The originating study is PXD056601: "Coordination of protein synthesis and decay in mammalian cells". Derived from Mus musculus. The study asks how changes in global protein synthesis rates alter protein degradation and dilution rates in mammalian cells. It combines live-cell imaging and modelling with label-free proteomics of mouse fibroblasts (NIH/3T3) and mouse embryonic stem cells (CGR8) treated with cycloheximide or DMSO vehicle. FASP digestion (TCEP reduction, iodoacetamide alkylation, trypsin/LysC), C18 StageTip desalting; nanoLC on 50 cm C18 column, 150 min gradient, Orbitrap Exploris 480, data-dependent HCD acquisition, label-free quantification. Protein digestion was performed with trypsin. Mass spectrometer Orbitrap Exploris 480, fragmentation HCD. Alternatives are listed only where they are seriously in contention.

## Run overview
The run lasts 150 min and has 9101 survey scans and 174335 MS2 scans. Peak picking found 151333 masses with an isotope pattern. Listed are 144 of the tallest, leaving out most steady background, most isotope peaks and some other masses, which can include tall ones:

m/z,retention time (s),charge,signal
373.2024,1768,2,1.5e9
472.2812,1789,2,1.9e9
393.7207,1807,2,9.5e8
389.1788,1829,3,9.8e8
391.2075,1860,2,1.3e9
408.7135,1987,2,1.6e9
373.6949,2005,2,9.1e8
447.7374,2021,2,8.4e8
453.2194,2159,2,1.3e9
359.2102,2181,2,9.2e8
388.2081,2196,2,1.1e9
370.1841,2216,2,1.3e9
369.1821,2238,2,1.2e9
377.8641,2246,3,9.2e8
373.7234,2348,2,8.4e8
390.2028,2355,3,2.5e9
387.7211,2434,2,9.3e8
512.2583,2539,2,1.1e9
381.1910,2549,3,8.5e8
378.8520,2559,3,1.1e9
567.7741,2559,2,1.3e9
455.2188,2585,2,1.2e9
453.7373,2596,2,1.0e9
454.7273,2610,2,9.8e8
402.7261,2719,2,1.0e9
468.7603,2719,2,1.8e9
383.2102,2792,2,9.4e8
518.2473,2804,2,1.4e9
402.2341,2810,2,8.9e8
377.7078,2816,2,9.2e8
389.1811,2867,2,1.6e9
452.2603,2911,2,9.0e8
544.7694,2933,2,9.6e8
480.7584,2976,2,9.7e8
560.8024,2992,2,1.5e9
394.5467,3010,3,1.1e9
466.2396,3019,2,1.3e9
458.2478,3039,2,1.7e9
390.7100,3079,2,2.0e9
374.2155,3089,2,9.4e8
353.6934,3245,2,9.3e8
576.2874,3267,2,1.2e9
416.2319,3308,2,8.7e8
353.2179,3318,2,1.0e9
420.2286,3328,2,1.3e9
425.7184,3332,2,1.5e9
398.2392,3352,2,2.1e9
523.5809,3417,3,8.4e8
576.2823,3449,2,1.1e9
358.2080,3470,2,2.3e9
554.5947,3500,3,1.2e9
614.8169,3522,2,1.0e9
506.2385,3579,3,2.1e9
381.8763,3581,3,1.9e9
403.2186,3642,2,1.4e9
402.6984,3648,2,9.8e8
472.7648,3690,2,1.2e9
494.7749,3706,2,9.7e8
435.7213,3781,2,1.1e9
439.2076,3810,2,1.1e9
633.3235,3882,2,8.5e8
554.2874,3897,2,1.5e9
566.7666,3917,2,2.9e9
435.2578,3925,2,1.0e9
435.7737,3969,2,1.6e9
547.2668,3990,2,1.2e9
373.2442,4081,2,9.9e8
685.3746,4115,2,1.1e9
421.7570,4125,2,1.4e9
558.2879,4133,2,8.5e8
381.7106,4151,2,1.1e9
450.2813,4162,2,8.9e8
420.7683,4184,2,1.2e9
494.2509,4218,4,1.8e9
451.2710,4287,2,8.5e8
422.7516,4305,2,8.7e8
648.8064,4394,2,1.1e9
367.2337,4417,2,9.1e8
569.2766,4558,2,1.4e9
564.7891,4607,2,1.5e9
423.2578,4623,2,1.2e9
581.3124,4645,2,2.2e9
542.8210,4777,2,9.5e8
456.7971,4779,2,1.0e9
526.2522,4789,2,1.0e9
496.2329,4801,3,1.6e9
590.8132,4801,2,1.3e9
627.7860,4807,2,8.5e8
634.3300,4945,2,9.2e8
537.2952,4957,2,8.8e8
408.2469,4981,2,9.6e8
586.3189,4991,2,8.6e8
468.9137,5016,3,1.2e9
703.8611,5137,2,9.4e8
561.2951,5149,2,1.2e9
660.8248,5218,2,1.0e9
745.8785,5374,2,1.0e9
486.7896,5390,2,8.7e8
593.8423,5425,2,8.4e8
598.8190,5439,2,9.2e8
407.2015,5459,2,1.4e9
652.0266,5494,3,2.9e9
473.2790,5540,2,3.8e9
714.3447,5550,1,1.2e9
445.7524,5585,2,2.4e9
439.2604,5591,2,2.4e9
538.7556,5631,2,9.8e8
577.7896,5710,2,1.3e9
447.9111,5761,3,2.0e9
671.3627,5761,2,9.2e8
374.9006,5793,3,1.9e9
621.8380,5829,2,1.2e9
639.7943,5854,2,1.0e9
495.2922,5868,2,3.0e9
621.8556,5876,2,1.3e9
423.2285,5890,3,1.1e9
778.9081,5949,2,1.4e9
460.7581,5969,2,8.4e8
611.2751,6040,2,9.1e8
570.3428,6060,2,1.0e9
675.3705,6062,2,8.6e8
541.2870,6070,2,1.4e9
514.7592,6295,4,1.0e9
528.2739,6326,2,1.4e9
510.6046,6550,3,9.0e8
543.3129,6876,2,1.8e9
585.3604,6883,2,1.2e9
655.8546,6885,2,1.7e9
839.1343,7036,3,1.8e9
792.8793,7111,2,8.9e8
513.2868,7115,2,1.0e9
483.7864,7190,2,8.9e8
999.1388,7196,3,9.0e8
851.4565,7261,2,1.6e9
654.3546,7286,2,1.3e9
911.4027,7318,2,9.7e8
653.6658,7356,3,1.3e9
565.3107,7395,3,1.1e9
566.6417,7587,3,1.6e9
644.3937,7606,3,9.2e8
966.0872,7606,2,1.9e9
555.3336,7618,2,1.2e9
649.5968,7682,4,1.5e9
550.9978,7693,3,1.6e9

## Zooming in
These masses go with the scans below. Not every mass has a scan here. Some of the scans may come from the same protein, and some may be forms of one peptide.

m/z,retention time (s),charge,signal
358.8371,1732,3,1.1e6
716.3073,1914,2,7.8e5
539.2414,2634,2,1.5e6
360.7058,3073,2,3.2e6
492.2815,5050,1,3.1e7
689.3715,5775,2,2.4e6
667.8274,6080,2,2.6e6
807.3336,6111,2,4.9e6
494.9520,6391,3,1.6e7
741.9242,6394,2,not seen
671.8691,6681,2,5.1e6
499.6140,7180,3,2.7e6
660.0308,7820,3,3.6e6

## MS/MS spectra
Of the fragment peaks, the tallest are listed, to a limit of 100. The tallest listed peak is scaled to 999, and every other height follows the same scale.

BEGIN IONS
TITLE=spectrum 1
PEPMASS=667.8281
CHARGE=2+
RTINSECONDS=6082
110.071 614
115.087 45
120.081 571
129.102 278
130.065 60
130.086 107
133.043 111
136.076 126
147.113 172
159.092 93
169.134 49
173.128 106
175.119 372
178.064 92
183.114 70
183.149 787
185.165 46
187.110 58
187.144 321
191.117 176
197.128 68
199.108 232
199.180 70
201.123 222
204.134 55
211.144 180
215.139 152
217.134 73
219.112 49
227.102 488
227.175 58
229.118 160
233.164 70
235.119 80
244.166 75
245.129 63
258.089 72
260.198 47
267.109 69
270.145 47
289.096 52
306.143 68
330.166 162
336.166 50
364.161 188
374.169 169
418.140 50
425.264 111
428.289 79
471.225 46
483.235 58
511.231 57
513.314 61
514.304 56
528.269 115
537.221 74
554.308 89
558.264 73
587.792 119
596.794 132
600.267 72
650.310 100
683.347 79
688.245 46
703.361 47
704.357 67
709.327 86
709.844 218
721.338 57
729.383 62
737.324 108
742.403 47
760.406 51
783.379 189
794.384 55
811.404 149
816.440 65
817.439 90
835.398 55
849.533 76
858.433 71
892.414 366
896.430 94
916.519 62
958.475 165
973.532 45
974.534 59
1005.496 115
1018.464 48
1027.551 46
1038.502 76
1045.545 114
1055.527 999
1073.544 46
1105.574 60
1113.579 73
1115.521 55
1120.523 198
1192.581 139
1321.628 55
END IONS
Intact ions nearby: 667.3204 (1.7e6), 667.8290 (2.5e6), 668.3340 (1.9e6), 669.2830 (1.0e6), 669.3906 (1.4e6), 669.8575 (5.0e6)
Identified fragments: y1 = 175.119; y5 = 650.310; y7 = 835.398; y8 = 892.414; y9 = 1005.496; y10 = 1120.523; b2 = 215.139; b3 = 330.166; b2-H2O = 197.128; a2 = 187.144; C(cam) immonium = 133.043
Candidates, best first:
1. TLDIGNALMAC(cam)R - near certain, 99%
Looks chimeric with: AFPC(cam)WDEPAIK [z=2] - y1 = 147.113; b2 = 219.112; y2 = 260.198; y4 = 428.289; y7 = 858.433; y8 = 1018.464; y9 = 1115.521

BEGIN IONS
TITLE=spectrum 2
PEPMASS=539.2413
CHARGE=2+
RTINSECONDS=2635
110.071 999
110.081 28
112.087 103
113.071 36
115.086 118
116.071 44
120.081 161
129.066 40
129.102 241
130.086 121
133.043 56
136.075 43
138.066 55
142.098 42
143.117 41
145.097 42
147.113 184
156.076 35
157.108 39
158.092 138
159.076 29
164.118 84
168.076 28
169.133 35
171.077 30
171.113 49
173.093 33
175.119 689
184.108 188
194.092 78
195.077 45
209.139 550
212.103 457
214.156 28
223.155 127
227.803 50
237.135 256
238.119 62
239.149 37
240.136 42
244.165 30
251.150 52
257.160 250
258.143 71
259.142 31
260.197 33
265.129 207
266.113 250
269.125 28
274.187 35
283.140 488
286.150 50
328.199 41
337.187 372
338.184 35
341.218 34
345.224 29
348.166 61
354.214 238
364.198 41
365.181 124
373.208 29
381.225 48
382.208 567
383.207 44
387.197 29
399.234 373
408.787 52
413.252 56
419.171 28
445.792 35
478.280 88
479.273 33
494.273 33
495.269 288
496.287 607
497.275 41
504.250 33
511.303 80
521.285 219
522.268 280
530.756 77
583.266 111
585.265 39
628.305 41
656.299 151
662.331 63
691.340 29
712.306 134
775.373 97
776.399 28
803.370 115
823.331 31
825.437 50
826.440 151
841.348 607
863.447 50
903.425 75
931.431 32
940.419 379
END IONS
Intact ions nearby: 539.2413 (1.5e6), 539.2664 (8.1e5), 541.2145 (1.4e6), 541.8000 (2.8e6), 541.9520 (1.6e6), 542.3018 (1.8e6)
Identified fragments: y1 = 175.119; y4 = 583.266; y5 = 712.306; y6 = 841.348; y7 = 940.419; b2 = 237.135; y1-H2O = 157.108; y1-NH3 = 158.092; y2-NH3 = 259.142; y3-NH3 = 419.171; b3-H2O = 348.166; a2 = 209.139; a3 = 338.184; H immonium = 110.071; R-NH3 immonium = 112.087; F immonium = 120.081; C(cam) immonium = 133.043
Candidates, best first:
1. HVEEFC(cam)TR - near certain, 99%

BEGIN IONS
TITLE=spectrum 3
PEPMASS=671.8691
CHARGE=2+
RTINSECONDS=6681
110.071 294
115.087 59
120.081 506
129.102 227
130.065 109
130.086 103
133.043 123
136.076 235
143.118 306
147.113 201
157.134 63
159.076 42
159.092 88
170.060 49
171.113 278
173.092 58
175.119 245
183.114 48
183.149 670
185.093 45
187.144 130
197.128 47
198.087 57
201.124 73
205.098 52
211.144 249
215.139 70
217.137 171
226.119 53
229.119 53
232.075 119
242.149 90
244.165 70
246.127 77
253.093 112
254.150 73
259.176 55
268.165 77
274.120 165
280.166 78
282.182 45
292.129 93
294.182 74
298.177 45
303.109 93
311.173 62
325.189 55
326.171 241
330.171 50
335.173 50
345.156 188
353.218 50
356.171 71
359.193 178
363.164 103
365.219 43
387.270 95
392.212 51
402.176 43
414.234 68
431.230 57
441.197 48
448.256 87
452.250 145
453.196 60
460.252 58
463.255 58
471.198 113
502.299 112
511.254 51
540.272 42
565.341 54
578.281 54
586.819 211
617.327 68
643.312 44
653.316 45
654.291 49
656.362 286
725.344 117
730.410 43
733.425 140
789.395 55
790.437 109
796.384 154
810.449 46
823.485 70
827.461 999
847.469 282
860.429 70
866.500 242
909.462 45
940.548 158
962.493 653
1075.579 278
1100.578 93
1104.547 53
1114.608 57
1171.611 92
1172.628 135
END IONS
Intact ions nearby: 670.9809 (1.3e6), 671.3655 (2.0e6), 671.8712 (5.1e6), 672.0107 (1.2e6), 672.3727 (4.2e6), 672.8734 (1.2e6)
Identified fragments: y1 = 147.113; y2 = 294.182; y3 = 365.219; y4 = 452.250; y7 = 733.425; y8 = 790.437; y9 = 847.469; y10 = 962.493; y11 = 1075.579; y12 = 1172.628; y12++ = 586.819; b2 = 171.113; b3 = 268.165; y1-H2O = 129.102; y1-NH3 = 130.086; a2 = 143.118; int. GPA = 226.119; int. PAL = 282.182; int. PLD = 326.171; F immonium = 120.081
Candidates, best first:
1. GLPLDGGPALSAFK - near certain, 99%
Looks chimeric with: FGSAIPIPSLPDK [z=2] - b2 = 205.098; b3 = 292.129; y3 = 359.193; b4 = 363.164; y6 = 656.362; y8 = 866.500

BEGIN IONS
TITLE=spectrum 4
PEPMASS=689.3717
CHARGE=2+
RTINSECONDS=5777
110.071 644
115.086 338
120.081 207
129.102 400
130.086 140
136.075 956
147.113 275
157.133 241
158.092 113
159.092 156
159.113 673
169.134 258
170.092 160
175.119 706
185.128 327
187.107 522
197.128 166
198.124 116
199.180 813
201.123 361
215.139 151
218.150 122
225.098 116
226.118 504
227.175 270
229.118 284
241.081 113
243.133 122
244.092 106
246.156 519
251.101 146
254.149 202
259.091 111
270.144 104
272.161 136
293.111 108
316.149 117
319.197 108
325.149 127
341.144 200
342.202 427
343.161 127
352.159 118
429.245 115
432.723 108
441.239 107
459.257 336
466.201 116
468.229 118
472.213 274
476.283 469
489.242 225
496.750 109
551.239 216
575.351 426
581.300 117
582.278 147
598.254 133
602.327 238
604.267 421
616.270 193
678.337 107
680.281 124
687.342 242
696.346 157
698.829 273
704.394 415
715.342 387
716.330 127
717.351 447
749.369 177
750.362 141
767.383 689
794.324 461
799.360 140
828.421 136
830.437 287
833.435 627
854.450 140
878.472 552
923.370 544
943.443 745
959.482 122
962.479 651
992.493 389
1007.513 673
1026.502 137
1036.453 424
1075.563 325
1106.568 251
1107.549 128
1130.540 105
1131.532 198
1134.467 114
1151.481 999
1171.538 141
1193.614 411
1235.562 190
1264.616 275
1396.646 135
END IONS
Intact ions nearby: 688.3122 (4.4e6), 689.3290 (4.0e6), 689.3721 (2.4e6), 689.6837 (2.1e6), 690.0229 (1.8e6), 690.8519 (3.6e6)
Identified fragments: y1 = 175.119; y2 = 246.156; y5 = 602.327; y7 = 878.472; y8 = 1007.513; y10 = 1193.614; b2 = 185.128; b3 = 272.161; y1-NH3 = 158.092; b3-H2O = 254.149; a2 = 157.133; Y immonium = 136.075
Candidates, best first:
1. IASVEYLQEVAR - near certain, 99%
Looks chimeric with: RAEDGSVIDYELIDQDAR [z=3] - b4 = 472.213; y4 = 489.242; y5 = 604.267; b6 = 616.270; y6 = 717.351; b8 = 828.421; y7 = 830.437; b9 = 943.443; y8 = 959.482

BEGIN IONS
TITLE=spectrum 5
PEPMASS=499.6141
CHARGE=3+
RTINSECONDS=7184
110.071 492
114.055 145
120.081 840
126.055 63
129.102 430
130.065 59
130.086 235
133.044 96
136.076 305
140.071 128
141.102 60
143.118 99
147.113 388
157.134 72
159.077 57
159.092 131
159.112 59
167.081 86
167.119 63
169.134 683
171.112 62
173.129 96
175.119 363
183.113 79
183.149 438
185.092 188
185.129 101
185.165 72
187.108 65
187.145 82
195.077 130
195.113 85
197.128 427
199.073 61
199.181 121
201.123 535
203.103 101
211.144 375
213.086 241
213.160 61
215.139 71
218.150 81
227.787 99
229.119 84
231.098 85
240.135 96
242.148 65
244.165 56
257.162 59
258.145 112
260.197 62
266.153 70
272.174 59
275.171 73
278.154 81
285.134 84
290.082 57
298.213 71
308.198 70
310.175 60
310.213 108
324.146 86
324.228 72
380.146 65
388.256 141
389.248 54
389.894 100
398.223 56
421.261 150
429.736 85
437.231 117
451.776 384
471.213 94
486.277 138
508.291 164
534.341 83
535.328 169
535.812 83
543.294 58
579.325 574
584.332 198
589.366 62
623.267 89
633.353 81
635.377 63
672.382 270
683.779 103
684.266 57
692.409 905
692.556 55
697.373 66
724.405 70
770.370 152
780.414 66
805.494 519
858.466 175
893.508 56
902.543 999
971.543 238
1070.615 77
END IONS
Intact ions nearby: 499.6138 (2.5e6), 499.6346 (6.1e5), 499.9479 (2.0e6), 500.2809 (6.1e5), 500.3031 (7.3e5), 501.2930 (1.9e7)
Identified fragments: y1 = 147.113; y2 = 275.171; y3 = 388.256; y4 = 535.328; y5 = 672.382; y6 = 858.466; y6++ = 429.736; y7 = 971.543; y7++ = 486.277; y8 = 1070.615; y8++ = 535.812; y9++ = 584.332; y9+++ = 389.894; b2 = 231.098; y1-H2O = 129.102; y1-NH3 = 130.086; y2-H2O = 257.162; y2-NH3 = 258.145; b2-H2O = 213.086; a2 = 203.103; int. PVL = 310.213; int. LWH = 437.231; int. WHF = 471.213; int. PVLWH = 633.353; int. PVLWHF = 780.414; H immonium = 110.071; F immonium = 120.081; W immonium = 159.092
Candidates, best first:
1. ETVPVLWHFLQK - near certain, 99%

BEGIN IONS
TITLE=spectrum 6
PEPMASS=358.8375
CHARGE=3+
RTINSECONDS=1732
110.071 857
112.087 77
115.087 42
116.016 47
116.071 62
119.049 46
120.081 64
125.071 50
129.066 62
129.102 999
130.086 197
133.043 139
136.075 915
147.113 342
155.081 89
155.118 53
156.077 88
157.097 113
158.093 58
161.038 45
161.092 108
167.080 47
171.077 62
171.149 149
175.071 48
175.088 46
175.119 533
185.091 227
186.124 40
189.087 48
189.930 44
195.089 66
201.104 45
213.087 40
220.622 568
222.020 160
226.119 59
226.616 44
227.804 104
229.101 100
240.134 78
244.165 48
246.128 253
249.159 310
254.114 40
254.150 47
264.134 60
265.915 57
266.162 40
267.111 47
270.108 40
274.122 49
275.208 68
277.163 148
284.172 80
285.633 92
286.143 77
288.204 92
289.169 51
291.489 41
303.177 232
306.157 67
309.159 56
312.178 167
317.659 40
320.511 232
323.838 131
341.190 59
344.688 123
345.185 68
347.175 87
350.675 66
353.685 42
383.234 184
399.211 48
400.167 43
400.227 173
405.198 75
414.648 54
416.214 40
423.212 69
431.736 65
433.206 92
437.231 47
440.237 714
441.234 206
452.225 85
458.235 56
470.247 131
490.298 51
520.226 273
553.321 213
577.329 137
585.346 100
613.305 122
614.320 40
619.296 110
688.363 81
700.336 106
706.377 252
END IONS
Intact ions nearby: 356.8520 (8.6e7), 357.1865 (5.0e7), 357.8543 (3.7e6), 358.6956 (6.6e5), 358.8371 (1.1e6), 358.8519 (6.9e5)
Identified fragments: y1 = 147.113; y2 = 284.172; y3 = 341.190; y6 = 613.305; y7 = 700.336; y7++ = 350.675; b2 = 274.122; y1-H2O = 129.102; y1-NH3 = 130.086; y2-H2O = 266.162; y4-NH3 = 452.225; y4-NH3++ = 226.616; a1 = 133.043; a2 = 246.128; a3 = 347.175; H immonium = 110.071
Candidates, best first:
1. C(cam)LTSGSQGHK - near certain, 99%

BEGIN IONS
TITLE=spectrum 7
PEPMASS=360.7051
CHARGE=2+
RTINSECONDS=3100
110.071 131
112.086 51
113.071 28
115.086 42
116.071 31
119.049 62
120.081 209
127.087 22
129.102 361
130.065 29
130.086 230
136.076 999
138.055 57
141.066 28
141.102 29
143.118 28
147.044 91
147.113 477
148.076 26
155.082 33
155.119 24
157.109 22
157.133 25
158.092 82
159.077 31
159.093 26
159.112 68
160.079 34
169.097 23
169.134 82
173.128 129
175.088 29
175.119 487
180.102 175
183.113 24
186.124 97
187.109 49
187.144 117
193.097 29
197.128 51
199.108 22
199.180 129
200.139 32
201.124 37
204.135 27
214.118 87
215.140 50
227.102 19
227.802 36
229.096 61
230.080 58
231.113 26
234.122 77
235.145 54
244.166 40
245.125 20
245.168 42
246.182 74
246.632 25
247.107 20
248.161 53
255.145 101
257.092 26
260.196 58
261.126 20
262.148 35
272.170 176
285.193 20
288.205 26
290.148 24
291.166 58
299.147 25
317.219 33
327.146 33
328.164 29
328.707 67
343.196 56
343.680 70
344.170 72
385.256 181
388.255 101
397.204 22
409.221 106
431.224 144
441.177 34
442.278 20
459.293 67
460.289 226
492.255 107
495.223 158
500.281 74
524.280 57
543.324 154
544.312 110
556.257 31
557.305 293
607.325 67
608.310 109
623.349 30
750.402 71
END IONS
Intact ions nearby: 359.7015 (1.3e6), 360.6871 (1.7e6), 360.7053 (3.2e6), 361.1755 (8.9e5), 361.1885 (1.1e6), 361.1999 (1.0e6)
Identified fragments: y1 = 147.113; y2 = 246.182; y3 = 317.219; y4 = 388.255; y5 = 459.293; y1-H2O = 129.102; y1-NH3 = 130.086; a2 = 234.122; F immonium = 120.081
Candidates, best first:
1. NFAAAVK - very likely, 90%

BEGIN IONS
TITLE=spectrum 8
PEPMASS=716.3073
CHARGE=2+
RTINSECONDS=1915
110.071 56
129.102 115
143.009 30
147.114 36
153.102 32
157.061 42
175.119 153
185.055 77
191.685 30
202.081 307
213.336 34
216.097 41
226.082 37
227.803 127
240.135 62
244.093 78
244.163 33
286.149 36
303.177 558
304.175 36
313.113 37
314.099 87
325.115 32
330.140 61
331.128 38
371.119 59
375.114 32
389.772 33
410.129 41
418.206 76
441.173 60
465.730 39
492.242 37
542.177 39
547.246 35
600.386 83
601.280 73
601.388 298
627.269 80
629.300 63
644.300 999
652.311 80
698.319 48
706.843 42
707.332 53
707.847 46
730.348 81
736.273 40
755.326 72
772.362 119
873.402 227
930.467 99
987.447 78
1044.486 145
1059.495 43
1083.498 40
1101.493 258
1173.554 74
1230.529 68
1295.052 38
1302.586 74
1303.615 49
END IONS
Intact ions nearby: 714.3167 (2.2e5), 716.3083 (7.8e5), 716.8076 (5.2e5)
Identified fragments: y1 = 175.119; y2 = 303.177; y3 = 418.206; y4 = 547.246; y5 = 644.300; y6 = 772.362; y7 = 873.402; y8 = 987.447; y9 = 1044.486; y10 = 1101.493; y11 = 1230.529; b2 = 202.081; b3 = 331.128; y2-NH3 = 286.149; y5-NH3 = 627.269; y6-NH3 = 755.326; y10-H2O = 1083.498; b2-NH3 = 185.055; b3-H2O = 313.113; b3-NH3 = 314.099; b4-NH3 = 371.119; b6-NH3 = 542.177; int. NT = 216.097; int. NE-H2O = 226.082; int. NE = 244.093; int. GGNT = 330.140
Candidates, best first:
1. SNEGGNTQPEDQR - near certain, 99%
Looks chimeric with: KENESLTHSTER [z=2] - y4 = 492.242; y5 = 629.300; y6 = 730.348; y8 = 930.467; y10 = 1173.554; y11 = 1302.586

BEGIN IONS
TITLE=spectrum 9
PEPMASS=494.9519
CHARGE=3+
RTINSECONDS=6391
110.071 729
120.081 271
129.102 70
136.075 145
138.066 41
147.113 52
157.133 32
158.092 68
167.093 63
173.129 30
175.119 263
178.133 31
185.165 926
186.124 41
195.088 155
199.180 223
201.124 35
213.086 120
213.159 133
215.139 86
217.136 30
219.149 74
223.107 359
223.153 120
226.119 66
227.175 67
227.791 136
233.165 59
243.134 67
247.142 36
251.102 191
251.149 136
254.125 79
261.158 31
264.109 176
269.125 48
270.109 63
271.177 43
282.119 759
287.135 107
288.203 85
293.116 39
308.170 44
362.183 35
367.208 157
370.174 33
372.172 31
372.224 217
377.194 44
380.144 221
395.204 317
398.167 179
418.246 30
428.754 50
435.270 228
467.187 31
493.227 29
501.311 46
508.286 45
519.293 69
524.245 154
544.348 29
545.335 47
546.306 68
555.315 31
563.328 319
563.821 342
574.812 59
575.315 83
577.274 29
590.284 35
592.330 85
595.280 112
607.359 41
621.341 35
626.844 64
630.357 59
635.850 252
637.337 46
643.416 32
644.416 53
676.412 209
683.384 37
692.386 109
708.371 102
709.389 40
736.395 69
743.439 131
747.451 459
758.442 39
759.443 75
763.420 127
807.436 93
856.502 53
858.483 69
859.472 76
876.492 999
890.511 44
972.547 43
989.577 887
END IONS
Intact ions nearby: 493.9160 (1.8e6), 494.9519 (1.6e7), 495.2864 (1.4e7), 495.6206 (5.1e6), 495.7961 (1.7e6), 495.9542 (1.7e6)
Identified fragments: y1 = 175.119; y2 = 288.203; y3 = 435.270; y4 = 563.328; y5 = 676.412; y6 = 747.451; y7 = 876.492; y8 = 989.577; y9++ = 563.821; y10++ = 592.330; y11++ = 635.850; y12++ = 692.386; b2 = 213.159; b6 = 607.359; b7 = 736.395; b8 = 807.436; y1-NH3 = 158.092; y2-NH3 = 271.177; y3-NH3 = 418.246; y4-NH3 = 546.306; y7-H2O = 858.483; y7-NH3 = 859.472; y8-NH3 = 972.547; y9-NH3++ = 555.315; y11-H2O++ = 626.844; y12-H2O++ = 683.384; a2 = 185.165; int. GH-CO = 167.093; int. IS-CO = 173.129; int. GH = 195.088; int. IS = 201.124; int. LE-CO = 215.139; int. HL-CO = 223.153; int. FL-CO = 233.165; int. LE = 243.134; int. HL = 251.149; int. FL = 261.158; int. SGH-H2O = 264.109; int. SGH = 282.119; int. GHL = 308.170; int. ISGH = 395.204; H immonium = 110.071; F immonium = 120.081
Candidates, best first:
1. VISGHLEALQFLR - near certain, 99%

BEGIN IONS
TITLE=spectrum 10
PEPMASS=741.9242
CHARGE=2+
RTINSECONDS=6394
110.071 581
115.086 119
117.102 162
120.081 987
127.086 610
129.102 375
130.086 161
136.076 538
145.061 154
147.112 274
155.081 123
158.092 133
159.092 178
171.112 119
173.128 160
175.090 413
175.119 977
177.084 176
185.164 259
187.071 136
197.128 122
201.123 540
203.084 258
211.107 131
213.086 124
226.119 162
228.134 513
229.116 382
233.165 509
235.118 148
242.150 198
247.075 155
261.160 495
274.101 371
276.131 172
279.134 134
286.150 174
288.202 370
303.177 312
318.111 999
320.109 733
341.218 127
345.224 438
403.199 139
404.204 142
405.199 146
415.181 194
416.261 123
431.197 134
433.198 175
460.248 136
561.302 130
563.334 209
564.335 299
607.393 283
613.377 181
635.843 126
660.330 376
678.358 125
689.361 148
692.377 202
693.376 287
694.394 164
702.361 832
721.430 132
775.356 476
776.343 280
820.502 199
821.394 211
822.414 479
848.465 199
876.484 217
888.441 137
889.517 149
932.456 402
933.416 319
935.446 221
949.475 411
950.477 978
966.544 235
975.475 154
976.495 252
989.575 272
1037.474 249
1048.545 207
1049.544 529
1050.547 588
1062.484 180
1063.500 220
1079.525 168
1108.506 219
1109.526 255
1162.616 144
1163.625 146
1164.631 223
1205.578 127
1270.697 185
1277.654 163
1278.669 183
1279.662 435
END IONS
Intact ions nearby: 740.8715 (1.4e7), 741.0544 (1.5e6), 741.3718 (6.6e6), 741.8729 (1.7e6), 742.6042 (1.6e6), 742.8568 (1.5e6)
The same neutral mass as scan 9, at another charge and at about the same time. Shared peaks include scan 9's y1, y2, y4, y7, y8, y11++ and y12++.
Identified fragments: y1 = 175.119; y2 = 288.202; y4 = 563.334; y7 = 876.484; y8 = 989.575; y11 = 1270.697; y11++ = 635.843; y12++ = 692.377; y1-NH3 = 158.092; a2 = 185.164; H immonium = 110.071; F immonium = 120.081
Candidates, best first:
1. VISGHLEALQFLR - near certain, 98%

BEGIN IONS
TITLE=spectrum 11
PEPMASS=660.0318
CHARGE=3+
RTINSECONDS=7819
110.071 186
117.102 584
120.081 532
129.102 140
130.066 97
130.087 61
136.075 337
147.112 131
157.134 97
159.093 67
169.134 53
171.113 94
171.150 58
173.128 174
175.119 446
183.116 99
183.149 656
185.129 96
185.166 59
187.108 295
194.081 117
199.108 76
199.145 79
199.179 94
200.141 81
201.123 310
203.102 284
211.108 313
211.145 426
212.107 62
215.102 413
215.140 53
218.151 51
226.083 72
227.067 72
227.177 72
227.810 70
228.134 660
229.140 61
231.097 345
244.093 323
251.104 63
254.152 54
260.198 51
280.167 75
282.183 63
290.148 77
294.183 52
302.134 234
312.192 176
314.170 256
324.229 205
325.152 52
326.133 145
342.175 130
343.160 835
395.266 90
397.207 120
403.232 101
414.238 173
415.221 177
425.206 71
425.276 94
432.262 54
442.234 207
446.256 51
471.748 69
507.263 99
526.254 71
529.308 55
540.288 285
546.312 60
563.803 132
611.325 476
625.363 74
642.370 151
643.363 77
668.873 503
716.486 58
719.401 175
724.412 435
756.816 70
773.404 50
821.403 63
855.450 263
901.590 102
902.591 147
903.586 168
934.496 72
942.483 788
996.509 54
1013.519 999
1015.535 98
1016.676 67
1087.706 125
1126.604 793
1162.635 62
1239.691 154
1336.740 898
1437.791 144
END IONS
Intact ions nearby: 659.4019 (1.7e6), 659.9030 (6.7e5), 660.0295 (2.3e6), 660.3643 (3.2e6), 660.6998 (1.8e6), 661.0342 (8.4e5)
Identified fragments: y1 = 175.119; y2 = 290.148; y3 = 403.232; y4 = 540.288; y5 = 611.325; y6 = 724.412; y7 = 855.450; y8 = 942.483; y8++ = 471.748; y9 = 1013.519; y9++ = 507.263; y10 = 1126.604; y10++ = 563.803; y11 = 1239.691; y12 = 1336.740; y12++ = 668.873; y13 = 1437.791; y13++ = 719.401; b2 = 228.134; b3 = 343.160; b4 = 442.234; b2-NH3 = 211.108; b3-H2O = 325.152; b3-NH3 = 326.133; b4-NH3 = 425.206; a2 = 200.141; int. LA-CO = 157.134; int. TP-CO = 171.113; int. VV-CO = 171.150; int. VT-CO = 173.128; int. PI-CO = 183.149; int. LA = 185.129; int. DV-CO = 187.108; int. TP = 199.108; int. VV = 199.145; int. IL-CO = 199.179; int. VT = 201.123; int. PI = 211.145; int. DV = 215.102; int. IL = 227.177; int. QD = 244.093; int. TPI-H2O = 294.183; int. TPI = 312.192; int. DVV = 314.170; int. PIL = 324.229; int. PILA = 395.266; int. DVVT = 415.221; int. TPIL = 425.276; H immonium = 110.071; b2 isotope = 229.140
Candidates, best first:
1. VQDVVTPILASMIAHIDR - near certain, 99%

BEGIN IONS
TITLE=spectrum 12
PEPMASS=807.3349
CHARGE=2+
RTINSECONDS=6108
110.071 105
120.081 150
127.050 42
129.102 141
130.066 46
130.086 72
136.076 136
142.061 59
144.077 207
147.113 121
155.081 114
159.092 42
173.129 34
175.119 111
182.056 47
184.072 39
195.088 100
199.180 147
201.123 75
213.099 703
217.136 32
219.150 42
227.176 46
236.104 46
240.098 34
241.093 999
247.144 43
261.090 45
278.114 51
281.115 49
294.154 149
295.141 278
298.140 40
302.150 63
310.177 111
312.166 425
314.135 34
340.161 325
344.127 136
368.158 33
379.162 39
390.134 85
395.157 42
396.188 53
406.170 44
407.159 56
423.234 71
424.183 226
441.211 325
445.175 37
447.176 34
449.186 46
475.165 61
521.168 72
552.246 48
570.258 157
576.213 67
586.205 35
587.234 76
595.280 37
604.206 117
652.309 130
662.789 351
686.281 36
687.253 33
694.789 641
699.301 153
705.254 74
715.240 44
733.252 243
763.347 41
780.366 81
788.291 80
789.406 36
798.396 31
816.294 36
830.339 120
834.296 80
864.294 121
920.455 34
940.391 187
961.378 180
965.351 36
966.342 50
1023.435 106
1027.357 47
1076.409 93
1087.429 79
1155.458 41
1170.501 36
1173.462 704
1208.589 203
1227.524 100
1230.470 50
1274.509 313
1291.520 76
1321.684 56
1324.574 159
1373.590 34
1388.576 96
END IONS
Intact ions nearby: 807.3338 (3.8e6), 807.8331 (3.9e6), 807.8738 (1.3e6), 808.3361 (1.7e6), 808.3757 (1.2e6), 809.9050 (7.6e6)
Identified fragments: no ion series assigned
Candidates, best first: unidentified
Several fragments fit a peptide of similar m/z: IIPGFM(ox)C(cam)QGGDFTR [z=2] - y1 = 175.119; b2 = 227.176; y3 = 423.234; y5 = 595.280; y6 = 652.309; y7 = 780.366; y8 = 940.391; y9 = 1087.429; y11 = 1291.520; y12 = 1388.576

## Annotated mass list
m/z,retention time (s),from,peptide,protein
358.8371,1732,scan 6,C(cam)LTSGSQGHK,Rnf213
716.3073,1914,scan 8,SNEGGNTQPEDQR,Rnf213
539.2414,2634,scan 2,HVEEFC(cam)TR,Rnf213
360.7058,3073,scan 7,NFAAAVK,Rnf213
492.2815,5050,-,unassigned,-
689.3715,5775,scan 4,IASVEYLQEVAR,Rnf213
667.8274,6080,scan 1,TLDIGNALMAC(cam)R,Rnf213
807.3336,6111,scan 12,unassigned,-
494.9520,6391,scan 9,VISGHLEALQFLR,Mcat
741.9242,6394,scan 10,VISGHLEALQFLR,Mcat
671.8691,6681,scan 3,GLPLDGGPALSAFK,Rnf213
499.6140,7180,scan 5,ETVPVLWHFLQK,Rnf213
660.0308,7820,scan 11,VQDVVTPILASMIAHIDR,Rnf213

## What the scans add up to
- Scans 1, 2, 3, 4, 5, 6, 7, 8 and 11: 9 peptides of E3 ubiquitin-protein ligase RNF213 (Rnf213, E9Q555). These scans cover residues 203-216, 298-310, 317-323, 1843-1852, 3574-3591, 4169-4180, 4211-4218, 4296-4307 and 4706-4717 of its 5148 residues.